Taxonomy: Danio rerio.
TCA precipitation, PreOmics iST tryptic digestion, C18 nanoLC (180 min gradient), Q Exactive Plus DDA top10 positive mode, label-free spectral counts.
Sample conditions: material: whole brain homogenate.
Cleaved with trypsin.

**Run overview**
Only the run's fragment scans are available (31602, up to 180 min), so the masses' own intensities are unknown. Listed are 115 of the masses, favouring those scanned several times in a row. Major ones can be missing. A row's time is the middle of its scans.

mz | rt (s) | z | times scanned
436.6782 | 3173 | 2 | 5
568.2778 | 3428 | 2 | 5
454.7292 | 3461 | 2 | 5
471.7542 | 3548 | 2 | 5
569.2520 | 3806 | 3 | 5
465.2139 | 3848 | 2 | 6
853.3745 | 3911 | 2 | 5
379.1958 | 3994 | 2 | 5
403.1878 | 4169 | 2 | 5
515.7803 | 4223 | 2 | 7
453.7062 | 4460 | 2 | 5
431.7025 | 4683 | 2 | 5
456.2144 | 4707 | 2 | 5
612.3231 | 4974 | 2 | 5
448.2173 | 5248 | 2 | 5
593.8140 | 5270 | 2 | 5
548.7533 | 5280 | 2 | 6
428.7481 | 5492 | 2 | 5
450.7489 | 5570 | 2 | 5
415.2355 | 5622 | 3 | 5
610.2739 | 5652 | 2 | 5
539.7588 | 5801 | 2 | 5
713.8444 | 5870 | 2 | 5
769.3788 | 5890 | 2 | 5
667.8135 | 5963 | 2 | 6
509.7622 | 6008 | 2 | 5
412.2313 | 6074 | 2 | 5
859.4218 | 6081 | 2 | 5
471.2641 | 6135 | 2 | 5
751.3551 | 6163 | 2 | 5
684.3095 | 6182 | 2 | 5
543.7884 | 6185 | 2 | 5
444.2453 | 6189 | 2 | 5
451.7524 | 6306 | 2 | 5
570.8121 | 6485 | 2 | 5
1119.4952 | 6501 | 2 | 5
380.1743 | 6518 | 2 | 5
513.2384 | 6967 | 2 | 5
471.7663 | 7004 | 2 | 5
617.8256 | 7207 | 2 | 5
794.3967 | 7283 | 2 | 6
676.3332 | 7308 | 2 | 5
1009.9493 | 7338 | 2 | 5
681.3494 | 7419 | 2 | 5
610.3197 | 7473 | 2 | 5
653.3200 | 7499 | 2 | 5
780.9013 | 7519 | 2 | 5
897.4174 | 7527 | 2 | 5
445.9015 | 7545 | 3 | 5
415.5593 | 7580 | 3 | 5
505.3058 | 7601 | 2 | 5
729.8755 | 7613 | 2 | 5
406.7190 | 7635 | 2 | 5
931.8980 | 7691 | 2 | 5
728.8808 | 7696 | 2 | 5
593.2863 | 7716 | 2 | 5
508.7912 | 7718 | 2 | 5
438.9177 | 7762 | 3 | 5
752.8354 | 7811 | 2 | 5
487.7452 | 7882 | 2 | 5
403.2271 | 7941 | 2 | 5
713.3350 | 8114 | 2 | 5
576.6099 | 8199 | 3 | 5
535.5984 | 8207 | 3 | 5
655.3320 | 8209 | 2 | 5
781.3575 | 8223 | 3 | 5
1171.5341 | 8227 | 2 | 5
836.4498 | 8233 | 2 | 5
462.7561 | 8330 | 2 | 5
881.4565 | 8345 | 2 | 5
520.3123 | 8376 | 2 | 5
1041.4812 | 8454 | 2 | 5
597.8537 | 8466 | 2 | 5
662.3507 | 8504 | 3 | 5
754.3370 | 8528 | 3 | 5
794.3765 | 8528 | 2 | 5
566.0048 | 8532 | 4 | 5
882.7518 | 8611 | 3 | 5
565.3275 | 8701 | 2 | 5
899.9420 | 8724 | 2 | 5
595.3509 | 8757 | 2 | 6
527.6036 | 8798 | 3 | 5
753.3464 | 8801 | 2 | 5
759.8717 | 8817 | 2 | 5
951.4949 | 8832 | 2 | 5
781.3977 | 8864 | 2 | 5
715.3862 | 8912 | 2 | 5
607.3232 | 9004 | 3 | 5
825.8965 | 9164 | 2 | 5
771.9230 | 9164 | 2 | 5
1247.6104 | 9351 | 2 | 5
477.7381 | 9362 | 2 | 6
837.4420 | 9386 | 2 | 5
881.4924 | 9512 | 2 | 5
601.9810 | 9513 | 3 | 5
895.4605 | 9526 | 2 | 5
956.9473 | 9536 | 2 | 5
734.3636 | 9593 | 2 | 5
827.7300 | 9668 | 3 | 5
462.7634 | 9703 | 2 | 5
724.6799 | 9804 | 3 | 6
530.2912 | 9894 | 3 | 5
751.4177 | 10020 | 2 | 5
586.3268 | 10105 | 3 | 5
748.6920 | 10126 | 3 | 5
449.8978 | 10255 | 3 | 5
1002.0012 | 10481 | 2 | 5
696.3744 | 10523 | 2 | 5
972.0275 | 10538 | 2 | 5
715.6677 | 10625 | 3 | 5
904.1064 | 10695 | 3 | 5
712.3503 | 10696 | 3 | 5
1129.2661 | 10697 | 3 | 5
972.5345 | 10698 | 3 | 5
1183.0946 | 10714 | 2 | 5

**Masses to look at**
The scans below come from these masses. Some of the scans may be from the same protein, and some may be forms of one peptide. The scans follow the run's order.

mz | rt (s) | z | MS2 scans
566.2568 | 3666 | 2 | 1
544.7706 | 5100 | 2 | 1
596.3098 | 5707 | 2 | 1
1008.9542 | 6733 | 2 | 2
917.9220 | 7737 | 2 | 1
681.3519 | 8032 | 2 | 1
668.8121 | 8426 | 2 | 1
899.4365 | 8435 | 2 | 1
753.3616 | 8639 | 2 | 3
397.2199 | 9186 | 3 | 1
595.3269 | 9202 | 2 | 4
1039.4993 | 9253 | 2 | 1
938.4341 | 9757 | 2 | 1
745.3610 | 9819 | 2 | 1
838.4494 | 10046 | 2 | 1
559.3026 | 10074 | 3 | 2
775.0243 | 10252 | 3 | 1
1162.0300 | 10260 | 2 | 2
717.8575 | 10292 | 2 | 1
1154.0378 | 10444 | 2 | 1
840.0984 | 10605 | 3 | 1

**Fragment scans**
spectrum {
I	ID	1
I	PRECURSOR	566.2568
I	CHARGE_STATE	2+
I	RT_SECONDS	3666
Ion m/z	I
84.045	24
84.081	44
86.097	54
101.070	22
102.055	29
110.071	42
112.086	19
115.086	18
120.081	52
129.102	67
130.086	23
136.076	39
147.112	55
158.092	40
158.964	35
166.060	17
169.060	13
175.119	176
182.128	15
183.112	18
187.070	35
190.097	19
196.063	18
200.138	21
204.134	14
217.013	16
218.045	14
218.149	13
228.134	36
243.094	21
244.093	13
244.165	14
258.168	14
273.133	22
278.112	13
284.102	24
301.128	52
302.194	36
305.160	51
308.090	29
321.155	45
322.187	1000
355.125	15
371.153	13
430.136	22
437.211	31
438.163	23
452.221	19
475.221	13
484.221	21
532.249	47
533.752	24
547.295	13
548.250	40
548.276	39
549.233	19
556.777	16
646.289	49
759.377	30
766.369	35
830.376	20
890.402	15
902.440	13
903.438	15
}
Ranking:
  EGGELNGGGGER - confident
What each peak is: y1 175.119, L/I immonium 86.097, y7 646.289, y6 532.249, y1-NH3 158.092, b2 187.070, y8 759.377, a1 102.055, E-H2O immonium 84.045, R-NH3 immonium 112.086, b4-H2O 355.125, b2-H2O 169.060, y5 475.221, b3 244.093

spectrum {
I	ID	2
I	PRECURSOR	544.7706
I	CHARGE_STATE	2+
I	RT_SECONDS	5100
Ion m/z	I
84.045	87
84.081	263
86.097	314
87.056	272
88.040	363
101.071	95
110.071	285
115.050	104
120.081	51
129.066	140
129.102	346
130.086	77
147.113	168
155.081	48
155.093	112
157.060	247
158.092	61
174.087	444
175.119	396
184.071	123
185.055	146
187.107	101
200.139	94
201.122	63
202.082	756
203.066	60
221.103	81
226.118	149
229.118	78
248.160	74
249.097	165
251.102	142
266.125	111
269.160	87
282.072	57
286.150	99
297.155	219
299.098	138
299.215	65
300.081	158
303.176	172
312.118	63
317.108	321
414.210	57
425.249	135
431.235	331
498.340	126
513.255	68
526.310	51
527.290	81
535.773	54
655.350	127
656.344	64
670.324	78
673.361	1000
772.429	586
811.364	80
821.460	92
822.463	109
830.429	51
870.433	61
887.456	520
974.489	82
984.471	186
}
Ranking:
  NSDVELQQR - confident
What each peak is: y5 673.361, b2 202.082, y6 772.429, y7 887.456, a2 174.087, y1 175.119, D immonium 88.040, y3 431.235, b3 317.108, L/I immonium 86.097, a1 87.056, y2 303.176, b3-NH3 300.081, b2-NH3 185.055, b3-H2O 299.098, y5-H2O 655.350, b2-H2O 184.071, y2-NH3 286.150, Q immonium 101.071, E-H2O immonium 84.045, y8 974.489, y4-NH3 527.290, internal-VE 229.118, internal-VE-CO 201.122, y7-NH3 870.433, y1-NH3 158.092, internal-SD 203.066, y3-NH3 414.210, y4-H2O 526.310

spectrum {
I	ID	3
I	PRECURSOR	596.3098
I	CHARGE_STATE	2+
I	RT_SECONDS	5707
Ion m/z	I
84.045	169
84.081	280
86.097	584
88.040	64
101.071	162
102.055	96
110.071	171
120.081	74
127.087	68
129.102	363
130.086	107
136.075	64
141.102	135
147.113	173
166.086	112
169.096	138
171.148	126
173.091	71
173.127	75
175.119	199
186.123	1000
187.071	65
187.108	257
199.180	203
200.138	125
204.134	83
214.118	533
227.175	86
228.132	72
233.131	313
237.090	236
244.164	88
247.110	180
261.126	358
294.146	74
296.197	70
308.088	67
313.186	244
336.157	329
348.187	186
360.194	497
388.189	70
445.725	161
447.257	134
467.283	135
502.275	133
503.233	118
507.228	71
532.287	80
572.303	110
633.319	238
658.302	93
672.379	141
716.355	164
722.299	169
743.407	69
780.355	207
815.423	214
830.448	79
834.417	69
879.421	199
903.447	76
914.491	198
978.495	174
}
Ranking:
  NVVVM[Oxidation]GEVGSGK - fairly confident
What each peak is: a2 186.123, b2 214.118, y1-H2O 129.102, K-NH3 immonium 84.081, y2-NH3 187.108, b3 313.186, y7 633.319, y9-CH4SO 815.423, y8 780.355, y9 879.421, y10-CH4SO 914.491, y4 348.187, y10 978.495, y1 147.113, E-H2O immonium 84.045, y8-CH4SO 716.355, y5 447.257, y1-NH3 130.086, E immonium 102.055, y2 204.134

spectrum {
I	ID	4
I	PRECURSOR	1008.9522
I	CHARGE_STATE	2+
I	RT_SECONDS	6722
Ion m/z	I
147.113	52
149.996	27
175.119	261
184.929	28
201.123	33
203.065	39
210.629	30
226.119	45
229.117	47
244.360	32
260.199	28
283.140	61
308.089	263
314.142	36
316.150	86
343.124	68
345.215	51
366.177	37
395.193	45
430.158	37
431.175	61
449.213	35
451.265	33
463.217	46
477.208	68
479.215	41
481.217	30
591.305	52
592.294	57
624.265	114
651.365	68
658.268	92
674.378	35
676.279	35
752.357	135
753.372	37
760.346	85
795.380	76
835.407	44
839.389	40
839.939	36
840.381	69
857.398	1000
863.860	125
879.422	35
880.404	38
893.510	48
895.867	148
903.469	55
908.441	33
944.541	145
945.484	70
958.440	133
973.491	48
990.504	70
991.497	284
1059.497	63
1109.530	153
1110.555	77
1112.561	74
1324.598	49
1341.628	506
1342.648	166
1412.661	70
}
Ranking:
  SDLDSSAPNATTPPAENDKS - confident
What each peak is: y8 857.398, y13 1341.628, y9 958.440, internal-PPAEND 624.265, b7-H2O 658.268, b3 316.150, y7 760.346, y14 1412.661, y8-NH3 840.381, y10 1059.497, b4 431.175, internal-APN 283.140, y13-NH3 1324.598, y4 463.217, internal-PPAE 395.193, y8-H2O 839.389, b2 203.065, internal-AEND 430.158, b7 676.279

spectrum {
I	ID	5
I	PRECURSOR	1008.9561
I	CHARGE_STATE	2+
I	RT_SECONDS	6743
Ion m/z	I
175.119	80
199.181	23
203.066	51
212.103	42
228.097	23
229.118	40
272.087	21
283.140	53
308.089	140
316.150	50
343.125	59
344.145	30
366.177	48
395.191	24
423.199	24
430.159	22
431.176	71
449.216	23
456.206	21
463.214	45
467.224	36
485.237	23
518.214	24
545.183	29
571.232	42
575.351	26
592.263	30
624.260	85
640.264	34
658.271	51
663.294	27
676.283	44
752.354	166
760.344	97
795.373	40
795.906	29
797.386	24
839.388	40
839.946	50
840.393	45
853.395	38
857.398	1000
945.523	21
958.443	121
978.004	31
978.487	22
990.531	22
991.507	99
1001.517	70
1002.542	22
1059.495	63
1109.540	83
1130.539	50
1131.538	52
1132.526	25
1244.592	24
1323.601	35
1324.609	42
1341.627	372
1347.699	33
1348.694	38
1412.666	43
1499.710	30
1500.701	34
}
The same precursor as scan 4 and at about the same time. Shared peaks include that scan's b7, y4, y7, y8, y9, y10, y13 and y14.
Ranking:
  SDLDSSAPNATTPPAENDKS - confident
What each peak is: y8 857.398, y13 1341.627, y9 958.443, y7 760.344, internal-PPAEND 624.260, b4 431.176, y10 1059.495, internal-APN 283.140, y11 isotope 1131.538, b2 203.066, b7-H2O 658.271, b3 316.150, y11 1130.539, y4 463.214, b7 676.283, y14 1412.666, y13-NH3 1324.609, internal-PN 212.103, internal-DL 229.118, y8-H2O 839.388, y15 isotope 1500.701, y15 1499.710, y5 592.263, internal-DLD 344.145, y6 663.294, internal-PPAE 395.191, b5 518.214, internal-PNATT 485.237, internal-AEND 430.159

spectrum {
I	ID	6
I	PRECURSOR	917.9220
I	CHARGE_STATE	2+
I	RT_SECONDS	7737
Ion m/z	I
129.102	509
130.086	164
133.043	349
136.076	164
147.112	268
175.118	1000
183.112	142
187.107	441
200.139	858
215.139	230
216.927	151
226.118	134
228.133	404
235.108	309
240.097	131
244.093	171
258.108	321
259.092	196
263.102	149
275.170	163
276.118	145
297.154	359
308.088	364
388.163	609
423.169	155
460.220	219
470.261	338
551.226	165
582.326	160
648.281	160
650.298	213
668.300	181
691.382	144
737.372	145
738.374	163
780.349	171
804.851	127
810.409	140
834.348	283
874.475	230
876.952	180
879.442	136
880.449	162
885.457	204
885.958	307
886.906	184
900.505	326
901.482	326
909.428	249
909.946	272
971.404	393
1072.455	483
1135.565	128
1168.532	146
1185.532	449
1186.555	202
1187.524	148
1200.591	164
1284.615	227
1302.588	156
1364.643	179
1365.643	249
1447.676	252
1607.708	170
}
Ranking:
  NLC[Carbamidomethyl]YVITHGEDKEQE - confident
What each peak is: a2 200.139, b3 388.163, y9 1072.455, y10 1185.532, b2 228.133, y8 971.404, C(cam) immonium 133.043, y2-H2O 258.108, y7 834.348, y12 1447.676, y11 1284.615, b5 650.298, y2-NH3 259.092, b13²⁺ 780.349, y13 1607.708, b4 551.226, Y immonium 136.076, y5 648.281, b11 1302.588, internal-C[Carbamidomethyl]YV 423.169, y10-NH3 1168.532, y2 276.118

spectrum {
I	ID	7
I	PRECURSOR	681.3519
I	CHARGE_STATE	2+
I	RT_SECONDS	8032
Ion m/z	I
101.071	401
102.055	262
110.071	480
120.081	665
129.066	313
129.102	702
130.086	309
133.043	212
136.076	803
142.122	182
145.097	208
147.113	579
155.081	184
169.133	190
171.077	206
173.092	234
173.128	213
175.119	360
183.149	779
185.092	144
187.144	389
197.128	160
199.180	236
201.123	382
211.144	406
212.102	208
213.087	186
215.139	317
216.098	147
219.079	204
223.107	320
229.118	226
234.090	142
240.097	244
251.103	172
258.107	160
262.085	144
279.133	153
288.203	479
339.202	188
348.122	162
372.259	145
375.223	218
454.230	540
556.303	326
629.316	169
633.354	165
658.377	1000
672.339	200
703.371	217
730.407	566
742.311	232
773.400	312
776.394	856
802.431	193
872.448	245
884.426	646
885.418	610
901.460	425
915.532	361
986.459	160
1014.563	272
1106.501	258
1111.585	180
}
Ranking:
  YSPLQDPSVVEK - confident
What each peak is: y6 658.377, Y immonium 136.076, y1-H2O 129.102, y1 147.113, internal-PLQD 454.230, y8 901.460, Q immonium 101.071, y10²⁺ 556.303, a2 223.107, y7 773.400, y1-NH3 130.086, E immonium 102.055, y3 375.223, parent-H2O²⁺ 672.339, internal-PLQ 339.202, b2 251.103

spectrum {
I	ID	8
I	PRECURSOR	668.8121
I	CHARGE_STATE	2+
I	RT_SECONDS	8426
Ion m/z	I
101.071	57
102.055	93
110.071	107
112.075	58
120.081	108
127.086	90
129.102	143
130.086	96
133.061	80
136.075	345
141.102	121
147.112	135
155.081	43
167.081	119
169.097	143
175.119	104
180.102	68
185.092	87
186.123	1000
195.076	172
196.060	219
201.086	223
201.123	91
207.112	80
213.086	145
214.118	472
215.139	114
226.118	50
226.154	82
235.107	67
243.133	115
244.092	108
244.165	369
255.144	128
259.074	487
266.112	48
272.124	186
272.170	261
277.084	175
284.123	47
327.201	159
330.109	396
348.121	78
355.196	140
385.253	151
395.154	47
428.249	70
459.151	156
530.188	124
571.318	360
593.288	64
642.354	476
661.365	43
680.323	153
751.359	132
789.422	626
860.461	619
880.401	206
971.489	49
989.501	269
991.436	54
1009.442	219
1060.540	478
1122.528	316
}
Ranking:
  EM[Oxidation]AEAFAGEIPR - confident
What each peak is: y7 789.422, y8 860.461, b2-H2O 259.074, y10 1060.540, y6 642.354, b3-H2O 330.109, y5 571.318, y9 989.501, y2 272.170, internal-AE 201.086, internal-AEA 272.124, b2 277.084, b4-H2O 459.151, y3 385.253, b2-CH4SO 213.086, y2-NH3 255.144, b5-H2O 530.188, internal-EI 243.133, internal-EI-CO 215.139, F immonium 120.081, y1 175.119, a1 102.055, b3 348.121, y9-H2O 971.489, b3-CH4SO 284.123
Probably mixed in: NVLEEASGYEPK (2+, m/z 668.33): y1 147.112, b2 214.118, y2 244.165, b3 327.201, y5 593.288, y6 680.323, y7 751.359, y8 880.401, y9 1009.442, y10 1122.528

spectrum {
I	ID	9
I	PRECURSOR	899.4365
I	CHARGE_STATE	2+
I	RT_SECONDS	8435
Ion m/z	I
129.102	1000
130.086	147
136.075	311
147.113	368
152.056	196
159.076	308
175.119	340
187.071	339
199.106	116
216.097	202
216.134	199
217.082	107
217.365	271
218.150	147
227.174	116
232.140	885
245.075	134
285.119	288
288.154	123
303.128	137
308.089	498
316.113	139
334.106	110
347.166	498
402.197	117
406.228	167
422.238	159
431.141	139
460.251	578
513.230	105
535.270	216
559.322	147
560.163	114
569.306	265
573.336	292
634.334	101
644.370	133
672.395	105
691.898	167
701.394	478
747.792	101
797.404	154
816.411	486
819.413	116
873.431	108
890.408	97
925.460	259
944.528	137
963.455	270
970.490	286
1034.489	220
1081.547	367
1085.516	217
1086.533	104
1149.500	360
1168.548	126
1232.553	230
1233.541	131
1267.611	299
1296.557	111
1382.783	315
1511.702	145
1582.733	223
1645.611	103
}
Ranking:
  SKADEWGVQYVETSAK - confident
What each peak is: y1-H2O 129.102, y1 147.113, y10 1081.547, Y immonium 136.075, y8 925.460, y14 1582.733, y5 535.270, b2 216.134, y4 406.228, y7 797.404, y2 218.150, y1-NH3 130.086, y13 1511.702, y3-NH3 288.154, b4 402.197, b2-NH3 199.106, b5-H2O 513.230, y6 634.334
Probably mixed in: DAEDAM[Oxidation]DAM[Oxidation]DGALLDGR (2+, m/z 899.37): y1 175.119, b2 187.071, y2 232.140, b3 316.113, y3 347.166, b4 431.141, y4 460.251, y5 573.336, y6 644.370, y7 701.394, y9 963.455, y10 1034.489, y12 1296.557

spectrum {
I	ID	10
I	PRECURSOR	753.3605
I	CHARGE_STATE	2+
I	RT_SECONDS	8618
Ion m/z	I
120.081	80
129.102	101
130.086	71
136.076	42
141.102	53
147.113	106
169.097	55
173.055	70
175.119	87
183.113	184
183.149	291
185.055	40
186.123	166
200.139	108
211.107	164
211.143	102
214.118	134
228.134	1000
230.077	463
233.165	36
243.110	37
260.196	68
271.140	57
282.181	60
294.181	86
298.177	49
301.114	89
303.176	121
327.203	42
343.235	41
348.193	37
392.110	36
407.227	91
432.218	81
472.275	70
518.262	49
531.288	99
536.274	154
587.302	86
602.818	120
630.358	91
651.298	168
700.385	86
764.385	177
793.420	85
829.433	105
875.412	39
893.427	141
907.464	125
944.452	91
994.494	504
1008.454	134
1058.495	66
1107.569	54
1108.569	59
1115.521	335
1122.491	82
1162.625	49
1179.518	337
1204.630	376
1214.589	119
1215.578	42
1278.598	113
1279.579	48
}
Ranking:
  LNVGNDELDEM[Oxidation]LK - confident
What each peak is: b2 228.134, y10 1179.518, y10-CH4SO 1115.521, y6 764.385, y5 651.298, b2-NH3 211.107, y4 536.274, y7 893.427, y8 1008.454, y11-CH4SO 1214.589, y11 1278.598, a2 200.139, y1 147.113, y7-CH4SO 829.433, y1-H2O 129.102, y8-CH4SO 944.452, y3 407.227, y5-CH4SO 587.302, y6-CH4SO 700.385, y9 1122.491, y1-NH3 130.086, y4-CH4SO 472.275, y2 260.196, y9-CH4SO 1058.495, internal-NVG 271.140, y4-H2O 518.262, b3 327.203, y3-CH4SO 343.235, y7-H2O 875.412, internal-DEM[Oxidation] 392.110
Probably mixed in: DGGAPISNYVVEQR (2+, m/z 752.88): b2 173.055, y1 175.119, b3 230.077, b4 301.114, y2 303.176, y3 432.218, y4 531.288, y5 630.358, y6 793.420, y7 907.464, y8 994.494, y10 1204.630

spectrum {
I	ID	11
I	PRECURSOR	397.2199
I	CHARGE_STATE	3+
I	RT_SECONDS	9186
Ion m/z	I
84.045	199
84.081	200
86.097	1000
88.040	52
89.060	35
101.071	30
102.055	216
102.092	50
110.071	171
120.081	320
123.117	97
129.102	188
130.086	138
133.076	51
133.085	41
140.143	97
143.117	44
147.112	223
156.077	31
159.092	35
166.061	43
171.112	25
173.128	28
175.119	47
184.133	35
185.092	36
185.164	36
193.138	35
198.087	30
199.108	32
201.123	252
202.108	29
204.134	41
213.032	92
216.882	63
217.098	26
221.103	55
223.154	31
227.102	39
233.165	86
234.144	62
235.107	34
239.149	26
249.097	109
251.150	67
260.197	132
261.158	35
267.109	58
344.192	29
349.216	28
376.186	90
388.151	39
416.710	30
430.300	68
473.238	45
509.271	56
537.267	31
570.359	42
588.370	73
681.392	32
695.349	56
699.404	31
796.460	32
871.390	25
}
Ranking:
  IFDPEGTGILK - confident
What each peak is: L/I immonium 86.097, F immonium 120.081, y1 147.112, E immonium 102.055, K-NH3 immonium 84.081, E-H2O immonium 84.045, y1-H2O 129.102, y1-NH3 130.086, y2 260.197, b3 376.186, a2 233.165, y6 588.370, y4 430.300, D immonium 88.040, b4 473.238, internal-GI-CO 143.117, y6-H2O 570.359, internal-PE 227.102, b2 261.158, internal-PE-CO 199.108, y8-H2O 796.460, y7-H2O 699.404, internal-GI 171.112

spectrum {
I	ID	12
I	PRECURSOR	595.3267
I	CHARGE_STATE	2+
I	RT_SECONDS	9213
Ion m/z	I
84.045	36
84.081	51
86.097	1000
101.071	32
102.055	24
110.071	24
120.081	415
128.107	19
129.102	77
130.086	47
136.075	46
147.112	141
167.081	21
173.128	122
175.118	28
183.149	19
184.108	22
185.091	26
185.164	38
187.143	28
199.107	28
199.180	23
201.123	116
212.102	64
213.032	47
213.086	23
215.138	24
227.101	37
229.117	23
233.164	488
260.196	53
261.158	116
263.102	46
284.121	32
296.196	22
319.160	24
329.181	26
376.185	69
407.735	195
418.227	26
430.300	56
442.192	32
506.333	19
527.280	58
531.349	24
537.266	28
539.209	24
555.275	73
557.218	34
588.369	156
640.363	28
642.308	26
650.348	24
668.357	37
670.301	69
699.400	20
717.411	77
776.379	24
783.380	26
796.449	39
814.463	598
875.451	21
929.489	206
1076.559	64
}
The same neutral mass as scan 11, in a different charge state and at about the same time. The peaks in common include scan 11's b2, b3, y1, y2, y4 and y6.
Ranking:
  IFDPEGTGILK - confident
What each peak is: L/I immonium 86.097, y8 814.463, a2 233.164, F immonium 120.081, y9 929.489, y8²⁺ 407.735, y6 588.369, y1 147.112, b2 261.158, y7 717.411, y1-H2O 129.102, internal-PEGTGI 555.275, b3 376.185, y10 1076.559, y4 430.300, y2 260.196, K-NH3 immonium 84.081, y1-NH3 130.086, internal-FD 263.102, y8-H2O 796.449, internal-PE 227.101, E-H2O immonium 84.045, internal-PEGTG 442.192, internal-PEG 284.121, internal-PE-CO 199.107, internal-GTGI 329.181, internal-DP-CO 185.091, y5 531.349, E immonium 102.055, internal-DP 213.086, y7-H2O 699.400

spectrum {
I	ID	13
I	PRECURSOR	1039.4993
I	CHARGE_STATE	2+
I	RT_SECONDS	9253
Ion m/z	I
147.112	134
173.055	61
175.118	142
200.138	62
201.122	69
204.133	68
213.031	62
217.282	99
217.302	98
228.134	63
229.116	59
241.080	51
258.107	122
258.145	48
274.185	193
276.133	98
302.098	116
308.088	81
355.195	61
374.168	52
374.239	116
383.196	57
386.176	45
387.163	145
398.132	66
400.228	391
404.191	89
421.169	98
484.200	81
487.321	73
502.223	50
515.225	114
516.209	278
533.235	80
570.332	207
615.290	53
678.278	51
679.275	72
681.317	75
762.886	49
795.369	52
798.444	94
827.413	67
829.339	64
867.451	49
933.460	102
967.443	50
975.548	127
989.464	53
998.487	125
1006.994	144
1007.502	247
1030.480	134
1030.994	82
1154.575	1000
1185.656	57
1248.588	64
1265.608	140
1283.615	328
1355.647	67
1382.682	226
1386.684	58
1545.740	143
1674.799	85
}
Ranking:
  QFQEYVEPGSDLDAVPQR - confident
What each peak is: y11 1154.575, y3 400.228, y12 1283.615, b4-NH3 516.209, y13 1382.682, y5 570.332, b3-NH3 387.163, y14 1545.740, y1 175.118, y12-H2O 1265.608, parent-H2O²⁺ 1030.480, internal-QE 258.107, b4-H2O 515.225, internal-QEY 421.169, b2 276.133, y7 798.444, b3 404.191, y15 1674.799, b4 533.235, b5-NH3 679.275, internal-VE-CO 201.122, internal-VE 229.116, b6 795.369, b5-H2O 678.278, b3-H2O 386.176

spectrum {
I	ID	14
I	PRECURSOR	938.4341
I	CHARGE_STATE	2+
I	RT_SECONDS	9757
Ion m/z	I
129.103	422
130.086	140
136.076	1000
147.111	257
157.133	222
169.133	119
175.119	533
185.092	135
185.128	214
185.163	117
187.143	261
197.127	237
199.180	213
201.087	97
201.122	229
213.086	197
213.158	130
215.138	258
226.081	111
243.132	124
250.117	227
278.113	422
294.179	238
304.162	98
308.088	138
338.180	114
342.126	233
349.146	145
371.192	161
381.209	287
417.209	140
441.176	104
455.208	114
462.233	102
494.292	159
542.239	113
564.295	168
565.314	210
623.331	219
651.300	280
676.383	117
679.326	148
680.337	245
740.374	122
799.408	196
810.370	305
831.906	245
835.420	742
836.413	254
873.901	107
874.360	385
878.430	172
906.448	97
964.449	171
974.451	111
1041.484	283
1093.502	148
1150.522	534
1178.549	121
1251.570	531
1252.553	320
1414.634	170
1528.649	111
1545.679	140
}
Ranking:
  ALYNYTGEEPDELSFK - confident
What each peak is: Y immonium 136.076, y7 835.420, y10 1150.522, y11 1251.570, y1-H2O 129.103, y3 381.209, y1 147.111, y2 294.179, internal-EPD 342.126, a2 157.133, y5 623.331, b2 185.128, y8 964.449, y12 1414.634, y4 494.292, y9 1093.502, y1-NH3 130.086, internal-YNY 441.176, b4 462.233

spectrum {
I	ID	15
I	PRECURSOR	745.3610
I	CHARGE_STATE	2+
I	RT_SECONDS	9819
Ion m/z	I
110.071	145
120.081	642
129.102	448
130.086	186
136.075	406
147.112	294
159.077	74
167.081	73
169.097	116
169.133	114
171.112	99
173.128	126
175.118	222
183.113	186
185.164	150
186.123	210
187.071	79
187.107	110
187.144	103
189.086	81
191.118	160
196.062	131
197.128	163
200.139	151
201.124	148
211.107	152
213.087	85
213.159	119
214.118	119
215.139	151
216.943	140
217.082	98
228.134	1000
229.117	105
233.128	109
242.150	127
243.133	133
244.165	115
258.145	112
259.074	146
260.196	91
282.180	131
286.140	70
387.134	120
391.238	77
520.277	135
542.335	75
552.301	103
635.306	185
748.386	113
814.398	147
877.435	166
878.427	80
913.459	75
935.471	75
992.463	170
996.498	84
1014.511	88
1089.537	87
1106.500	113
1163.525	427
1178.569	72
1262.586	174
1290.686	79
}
Against scan 10, this peptide measures about 16.00 Da lighter. The peaks in common include scan 10's b2, y1 and y2. Moved by the same mass: scan 10's y3 to 391.238, y4 to 520.277, y5 to 635.306, y6 to 748.386, y7 to 877.435.
Ranking:
  LNVGNDELDEMLK - confident
What each peak is: b2 228.134, y1-H2O 129.102, y10 1163.525, y1 147.112, y1-NH3 130.086, y5 635.306, y11 1262.586, y8 992.463, y7 877.435, b2-NH3 211.107, a2 200.139, y4 520.277, y9 1106.500, y6 748.386, y2 260.196, y3 391.238

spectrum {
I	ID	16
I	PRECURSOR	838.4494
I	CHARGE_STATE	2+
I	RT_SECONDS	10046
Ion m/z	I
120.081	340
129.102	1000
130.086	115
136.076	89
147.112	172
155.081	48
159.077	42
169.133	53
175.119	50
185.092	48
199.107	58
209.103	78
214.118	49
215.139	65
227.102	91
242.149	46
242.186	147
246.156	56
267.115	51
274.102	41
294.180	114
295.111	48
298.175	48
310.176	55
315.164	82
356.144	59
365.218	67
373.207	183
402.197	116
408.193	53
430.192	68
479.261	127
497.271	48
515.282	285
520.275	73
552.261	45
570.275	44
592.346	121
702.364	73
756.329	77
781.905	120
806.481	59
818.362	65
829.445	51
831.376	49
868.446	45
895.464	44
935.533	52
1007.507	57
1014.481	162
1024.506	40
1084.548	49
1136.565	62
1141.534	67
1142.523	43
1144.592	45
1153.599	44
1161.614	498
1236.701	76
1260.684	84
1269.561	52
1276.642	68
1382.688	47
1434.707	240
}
Ranking:
  LKGTDPEETILNAFK - confident
What each peak is: y1-H2O 129.102, y10 1161.614, F immonium 120.081, b5 515.282, y13 1434.707, y1 147.112, b2 242.186, y4 479.261, y5 592.346, y14²⁺ 781.905, internal-KGTD 402.197, y1-NH3 130.086, y2 294.180, internal-PE 227.102, y11 1276.642, y3 365.218, internal-TI 215.139, internal-PEE 356.144, y7 806.481, internal-PE-CO 199.107, parent-H2O²⁺ 829.445, b10 1084.548, b5-H2O 497.271, y10-NH3 1144.592, internal-PEETI 570.275, internal-GT 159.077, internal-GTD 274.102

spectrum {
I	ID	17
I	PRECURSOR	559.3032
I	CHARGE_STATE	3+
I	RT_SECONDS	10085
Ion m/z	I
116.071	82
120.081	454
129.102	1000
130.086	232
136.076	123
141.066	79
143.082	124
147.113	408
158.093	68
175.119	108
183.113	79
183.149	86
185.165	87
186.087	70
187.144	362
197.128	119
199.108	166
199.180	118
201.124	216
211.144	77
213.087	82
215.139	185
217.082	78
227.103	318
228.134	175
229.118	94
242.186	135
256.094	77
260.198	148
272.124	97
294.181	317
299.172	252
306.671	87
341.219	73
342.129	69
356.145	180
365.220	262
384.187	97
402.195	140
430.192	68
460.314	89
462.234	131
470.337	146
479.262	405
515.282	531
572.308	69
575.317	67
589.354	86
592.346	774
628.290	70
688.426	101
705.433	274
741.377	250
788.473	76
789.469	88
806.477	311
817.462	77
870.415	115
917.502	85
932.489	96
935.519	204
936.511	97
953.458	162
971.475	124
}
Same neutral mass as scan 16, in a different charge state. Recurring here: scan 16's b2, b5, y1, y2, y3, y4, y5 and y7.
Ranking:
  LKGTDPEETILNAFK - confident
What each peak is: y1-H2O 129.102, y5 592.346, b5 515.282, F immonium 120.081, y1 147.113, y4 479.262, internal-TI-CO 187.144, internal-PE 227.103, y2 294.181, y7 806.477, y6 705.433, y3 365.220, internal-LNA 299.172, b7 741.377, y1-NH3 130.086, y8 935.519, internal-TI 215.139, internal-PEE 356.145, internal-LN 228.134, internal-PE-CO 199.108, b9-H2O 953.458, internal-KGTD 402.195, b2 242.186, y4-NH3 462.234, b9 971.475, internal-TI-H2O 197.128, b8 870.415, b6²⁺ 306.671, y8-H2O 917.502, internal-DP 213.087, y3²⁺ 183.113, internal-TD 217.082, y7-H2O 788.473, internal-ILN 341.219, internal-NA 186.087, internal-DPE 342.129, y10-H2O²⁺ 572.308, internal-NA-CO 158.093, y5-NH3 575.317

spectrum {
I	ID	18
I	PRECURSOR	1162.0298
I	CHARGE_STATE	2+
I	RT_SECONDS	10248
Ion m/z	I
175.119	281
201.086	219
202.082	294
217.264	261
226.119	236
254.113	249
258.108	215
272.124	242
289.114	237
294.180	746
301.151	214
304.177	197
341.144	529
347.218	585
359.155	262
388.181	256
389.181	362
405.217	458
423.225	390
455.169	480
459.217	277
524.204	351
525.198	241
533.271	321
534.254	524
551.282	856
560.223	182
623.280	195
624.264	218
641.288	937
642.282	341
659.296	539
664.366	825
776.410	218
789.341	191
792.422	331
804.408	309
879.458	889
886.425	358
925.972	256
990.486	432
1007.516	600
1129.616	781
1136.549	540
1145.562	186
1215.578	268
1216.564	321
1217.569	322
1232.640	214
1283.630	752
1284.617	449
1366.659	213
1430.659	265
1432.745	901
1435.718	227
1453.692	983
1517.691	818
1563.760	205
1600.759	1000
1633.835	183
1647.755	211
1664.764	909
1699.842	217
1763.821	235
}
Ranking:
  EAASSNVFSM[Oxidation]FEQSQIQEFK - confident
What each peak is: y13-CH4SO 1600.759, y12-CH4SO 1453.692, b7-H2O 641.288, y13 1664.764, y7 879.458, y4 551.282, y5 664.366, y12 1517.691, y10 1283.630, y2 294.180, y8 1007.516, y9 1136.549, b7 659.296, b4-H2O 341.144, y4-NH3 534.254, y3-H2O 405.217, y8-NH3 990.486, y3 423.225, y6 792.422, y4-H2O 533.271, internal-SN 202.082, y11 1430.659, b4 359.155, internal-SSNV 388.181, b3-H2O 254.113, b3 272.124, internal-SSN 289.114, y14 1763.821, b2 201.086, internal-EQ 258.108, internal-SNV 301.151, y11-CH4SO 1366.659, y13-NH3 1647.755, b8-NH3 789.341, b6 560.223

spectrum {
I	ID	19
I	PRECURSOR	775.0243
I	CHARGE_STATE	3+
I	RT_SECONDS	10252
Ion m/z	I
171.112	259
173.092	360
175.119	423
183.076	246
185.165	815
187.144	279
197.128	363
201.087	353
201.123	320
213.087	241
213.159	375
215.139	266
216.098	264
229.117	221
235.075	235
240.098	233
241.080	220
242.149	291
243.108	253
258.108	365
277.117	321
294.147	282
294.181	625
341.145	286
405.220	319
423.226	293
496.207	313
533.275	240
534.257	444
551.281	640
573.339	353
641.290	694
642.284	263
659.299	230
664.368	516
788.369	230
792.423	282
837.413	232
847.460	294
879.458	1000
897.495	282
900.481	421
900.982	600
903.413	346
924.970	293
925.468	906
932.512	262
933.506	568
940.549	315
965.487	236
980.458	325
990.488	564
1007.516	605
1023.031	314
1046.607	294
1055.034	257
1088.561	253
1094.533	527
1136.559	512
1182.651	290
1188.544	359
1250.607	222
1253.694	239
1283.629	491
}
Same neutral mass as scan 18, in a different charge state and at about the same time. The peaks in common include scan 18's y3, y4, y5, y6, y7, y8, y9 and y10.
Ranking:
  EAASSNVFSM[Oxidation]FEQSQIQEFK - confident
What each peak is: y7 879.458, b7-H2O 641.290, y4 551.281, y2 294.181, y8 1007.516, y8-NH3 990.488, y5 664.368, y9 1136.559, y10 1283.629, y4-NH3 534.257, a2 173.092, b2 201.087, y3 423.226, b4-H2O 341.145, y6 792.423, b2-H2O 183.076, y4-H2O 533.275, b7 659.299

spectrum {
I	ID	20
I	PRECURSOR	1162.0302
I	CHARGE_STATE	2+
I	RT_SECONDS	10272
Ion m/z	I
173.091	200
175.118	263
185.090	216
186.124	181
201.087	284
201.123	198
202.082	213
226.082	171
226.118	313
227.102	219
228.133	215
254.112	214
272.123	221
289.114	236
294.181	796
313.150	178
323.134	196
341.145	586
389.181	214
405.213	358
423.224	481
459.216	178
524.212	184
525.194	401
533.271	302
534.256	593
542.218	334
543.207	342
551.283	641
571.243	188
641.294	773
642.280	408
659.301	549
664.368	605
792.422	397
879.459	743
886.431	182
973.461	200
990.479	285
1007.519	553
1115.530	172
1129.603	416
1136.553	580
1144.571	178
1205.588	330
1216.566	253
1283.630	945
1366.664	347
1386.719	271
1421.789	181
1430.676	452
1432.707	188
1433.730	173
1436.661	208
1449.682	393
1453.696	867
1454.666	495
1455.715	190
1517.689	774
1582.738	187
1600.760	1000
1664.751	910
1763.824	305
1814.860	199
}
The same precursor as scan 18 and at about the same time. The peaks in common include scan 18's y7, y8, y9, y10, y11, y12, y13 and y14.
Ranking:
  EAASSNVFSM[Oxidation]FEQSQIQEFK - confident
What each peak is: y13-CH4SO 1600.760, y10 1283.630, y13 1664.751, y12-CH4SO 1453.696, y2 294.181, y12 1517.689, b7-H2O 641.294, y7 879.459, y4 551.283, y5 664.368, y4-NH3 534.256, b4-H2O 341.145, y9 1136.553, y8 1007.519, b7 659.301, y3 423.224, y11 1430.676, b7-NH3 642.280, y6 792.422, y3-H2O 405.213, y11-CH4SO 1366.664, b6-NH3 543.207, b6-H2O 542.218, y14 1763.824, y4-H2O 533.271, y8-NH3 990.479, b2 201.087, internal-SSN 289.114, b3 272.123, b3-H2O 254.112, internal-SN 202.082, a2 173.091

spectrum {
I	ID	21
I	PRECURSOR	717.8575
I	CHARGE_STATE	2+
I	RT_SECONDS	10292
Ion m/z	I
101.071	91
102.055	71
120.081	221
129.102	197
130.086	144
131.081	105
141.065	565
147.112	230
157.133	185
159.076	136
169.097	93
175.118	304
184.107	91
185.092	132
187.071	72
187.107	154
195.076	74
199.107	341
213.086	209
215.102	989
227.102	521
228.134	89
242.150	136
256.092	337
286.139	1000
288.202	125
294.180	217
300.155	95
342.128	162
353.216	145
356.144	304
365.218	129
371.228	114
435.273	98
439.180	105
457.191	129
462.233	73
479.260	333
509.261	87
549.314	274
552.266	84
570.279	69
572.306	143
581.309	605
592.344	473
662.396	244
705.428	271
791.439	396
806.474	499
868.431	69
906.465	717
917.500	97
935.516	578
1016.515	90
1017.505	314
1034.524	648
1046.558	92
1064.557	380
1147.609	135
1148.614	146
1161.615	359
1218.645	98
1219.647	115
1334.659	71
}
Against scan 16, the neutral mass is about 241.18 Da lighter. Recurring here: that scan's y1, y2, y3, y4, y5, y7 and y10.
Ranking:
  GTDPEETILNAFK - confident
What each peak is: y10²⁺ 581.309, y8 935.516, b2-H2O 141.065, y7 806.474, y5 592.344, y9 1064.557, y10 1161.615, b3-H2O 256.092, y4 479.260, internal-PEE 356.144, y6 705.428, y1 147.112, F immonium 120.081, y2 294.180, y1-H2O 129.102, internal-DPE 342.128, y6²⁺ 353.216, y1-NH3 130.086, y10-H2O²⁺ 572.306, b2 159.076, internal-PEET 457.191, y3 365.218, a2 131.081, y8-H2O 917.500, y9-H2O 1046.558, y4-NH3 462.233, E immonium 102.055, internal-PEETI 570.279
Probably mixed in: VDALQDEINFLR (2+, m/z 716.88): y1 175.118, b2 215.102, b3 286.139, y2 288.202, y3 435.273, y4 549.314, y5 662.396, y6 791.439, y7 906.465, y8 1034.524, y9 1147.609, y10 1218.645

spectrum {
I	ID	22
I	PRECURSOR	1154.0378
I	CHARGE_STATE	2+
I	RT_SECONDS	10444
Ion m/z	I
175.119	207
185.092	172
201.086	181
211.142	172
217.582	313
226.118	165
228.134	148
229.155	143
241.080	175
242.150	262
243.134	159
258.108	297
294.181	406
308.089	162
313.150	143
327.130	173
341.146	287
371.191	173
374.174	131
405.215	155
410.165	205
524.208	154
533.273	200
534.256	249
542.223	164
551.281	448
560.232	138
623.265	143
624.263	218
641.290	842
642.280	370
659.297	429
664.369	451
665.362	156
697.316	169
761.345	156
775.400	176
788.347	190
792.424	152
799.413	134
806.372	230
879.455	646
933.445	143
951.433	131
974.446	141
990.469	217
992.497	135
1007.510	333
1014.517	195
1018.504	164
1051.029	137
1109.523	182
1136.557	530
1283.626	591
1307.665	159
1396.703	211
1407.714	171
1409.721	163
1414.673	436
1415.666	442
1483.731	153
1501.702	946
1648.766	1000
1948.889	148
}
Against scan 18, the neutral mass is about 15.98 Da lighter. Recurring here: that scan's y2, y4, y5, y6, y7, y8, y9 and y10. Shifted by that mass: that scan's y11 to 1414.673, y12 to 1501.702, y13 to 1648.766.
Ranking:
  EAASSNVFSMFEQSQIQEFK - confident
What each peak is: y13 1648.766, y12 1501.702, b7-H2O 641.290, y7 879.455, y10 1283.626, y9 1136.557, y5 664.369, y4 551.281, y11 isotope 1415.666, y11 1414.673, b7 659.297, y2 294.181, b7-NH3 642.280, y8 1007.510, internal-EQ 258.108, b4-H2O 341.146, internal-QI 242.150, y4-NH3 534.256, b8 806.372, y4-H2O 533.273, b8-H2O 788.347, b2 201.086, y6-NH3 775.400, internal-IQE 371.191, b6-H2O 542.223, y3-H2O 405.215, y6 792.424, y16 1948.889, b6 560.232

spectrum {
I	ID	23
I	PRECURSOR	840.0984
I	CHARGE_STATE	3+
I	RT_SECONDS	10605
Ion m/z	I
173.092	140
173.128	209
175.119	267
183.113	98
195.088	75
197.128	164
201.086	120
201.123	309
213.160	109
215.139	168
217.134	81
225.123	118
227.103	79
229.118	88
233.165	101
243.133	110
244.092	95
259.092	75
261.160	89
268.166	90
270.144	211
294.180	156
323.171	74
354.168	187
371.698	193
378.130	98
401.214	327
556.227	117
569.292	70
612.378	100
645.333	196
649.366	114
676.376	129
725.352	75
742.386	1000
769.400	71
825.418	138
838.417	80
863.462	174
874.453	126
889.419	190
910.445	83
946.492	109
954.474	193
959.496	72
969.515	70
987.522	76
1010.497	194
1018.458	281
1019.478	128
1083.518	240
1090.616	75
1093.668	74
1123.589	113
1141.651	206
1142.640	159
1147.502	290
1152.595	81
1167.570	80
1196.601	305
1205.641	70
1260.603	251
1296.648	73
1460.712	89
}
Ranking:
  LSSIASTDVLATVLEEM[Oxidation]PPFPER - confident
What each peak is: y6 742.386, y3 401.214, b2 201.123, y9 1147.502, y8 1018.458, y1 175.119, y10 1260.603, b3-H2O 270.144, a2 173.128, y5 645.333, y6²⁺ 371.698, y7 889.419, y15-H2O²⁺ 863.462, internal-LE-CO 215.139, internal-AT 173.092, b9 874.453, internal-LE-H2O 225.123, internal-LE 243.133, internal-VL 213.160, b2-H2O 183.113, y12 1460.712, internal-PE 227.103, b10 987.522, y6-NH3 725.352, internal-EE 259.092, y5²⁺ 323.171, b10-H2O 969.515

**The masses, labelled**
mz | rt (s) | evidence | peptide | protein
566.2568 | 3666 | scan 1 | EGGELNGGGGER | ap2a1
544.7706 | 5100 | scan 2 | NSDVELQQR | ap2a1
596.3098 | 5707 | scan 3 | NVVVM[Oxidation]GEVGSGK | dync1li1
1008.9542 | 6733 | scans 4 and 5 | SDLDSSAPNATTPPAENDKS | dync1li1
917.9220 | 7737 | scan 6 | NLC[Carbamidomethyl]YVITHGEDKEQE | myl10
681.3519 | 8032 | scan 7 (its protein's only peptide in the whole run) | YSPLQDPSVVEK | gpx4a (rests on one peptide)
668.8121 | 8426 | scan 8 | EM[Oxidation]AEAFAGEIPR | ap2a1
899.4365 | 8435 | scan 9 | SKADEWGVQYVETSAK | a variant or close relative of ralba
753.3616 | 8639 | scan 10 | LNVGNDELDEM[Oxidation]LK | myl10
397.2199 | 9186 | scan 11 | IFDPEGTGILK | myl10
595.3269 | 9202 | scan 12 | IFDPEGTGILK | myl10
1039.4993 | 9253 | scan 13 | QFQEYVEPGSDLDAVPQR | dync1li1
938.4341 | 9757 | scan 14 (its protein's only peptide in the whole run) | ALYNYTGEEPDELSFK | Uncharacterized protein isoform X1 (A0AC58IQ59) (rests on one peptide)
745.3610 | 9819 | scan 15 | LNVGNDELDEMLK | myl10
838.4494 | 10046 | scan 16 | LKGTDPEETILNAFK | myl10
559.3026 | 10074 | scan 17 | LKGTDPEETILNAFK | myl10
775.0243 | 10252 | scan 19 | EAASSNVFSM[Oxidation]FEQSQIQEFK | myl10
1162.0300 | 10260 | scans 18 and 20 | EAASSNVFSM[Oxidation]FEQSQIQEFK | myl10
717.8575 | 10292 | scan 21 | GTDPEETILNAFK | myl10
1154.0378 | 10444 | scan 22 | EAASSNVFSMFEQSQIQEFK | myl10
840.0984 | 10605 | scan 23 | LSSIASTDVLATVLEEM[Oxidation]PPFPER | ap2a1

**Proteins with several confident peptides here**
- Scans 1, 2, 8 and 23: 4 peptides of AP-2 complex subunit alpha (ap2a1, A0AB32TP30). These scans cover residues 142-153, 571-579, 586-608 and 636-647 of its 980 residues.
- Scans 3, 4, 5 and 13: 3 peptides of Dynein light intermediate chain (dync1li1, Q1LUM9). These scans cover residues 55-66, 179-196 and 482-501 of its 501 residues.
- Scans 6, 10, 11, 12, 15, 16, 17, 18, 19, 20, 21 and 22: 6 peptides of Myosin regulatory light chain 10 (myl10, Q567X8). These scans cover residues 10-29, 58-70, 89-114 and 153-167 of its 167 residues.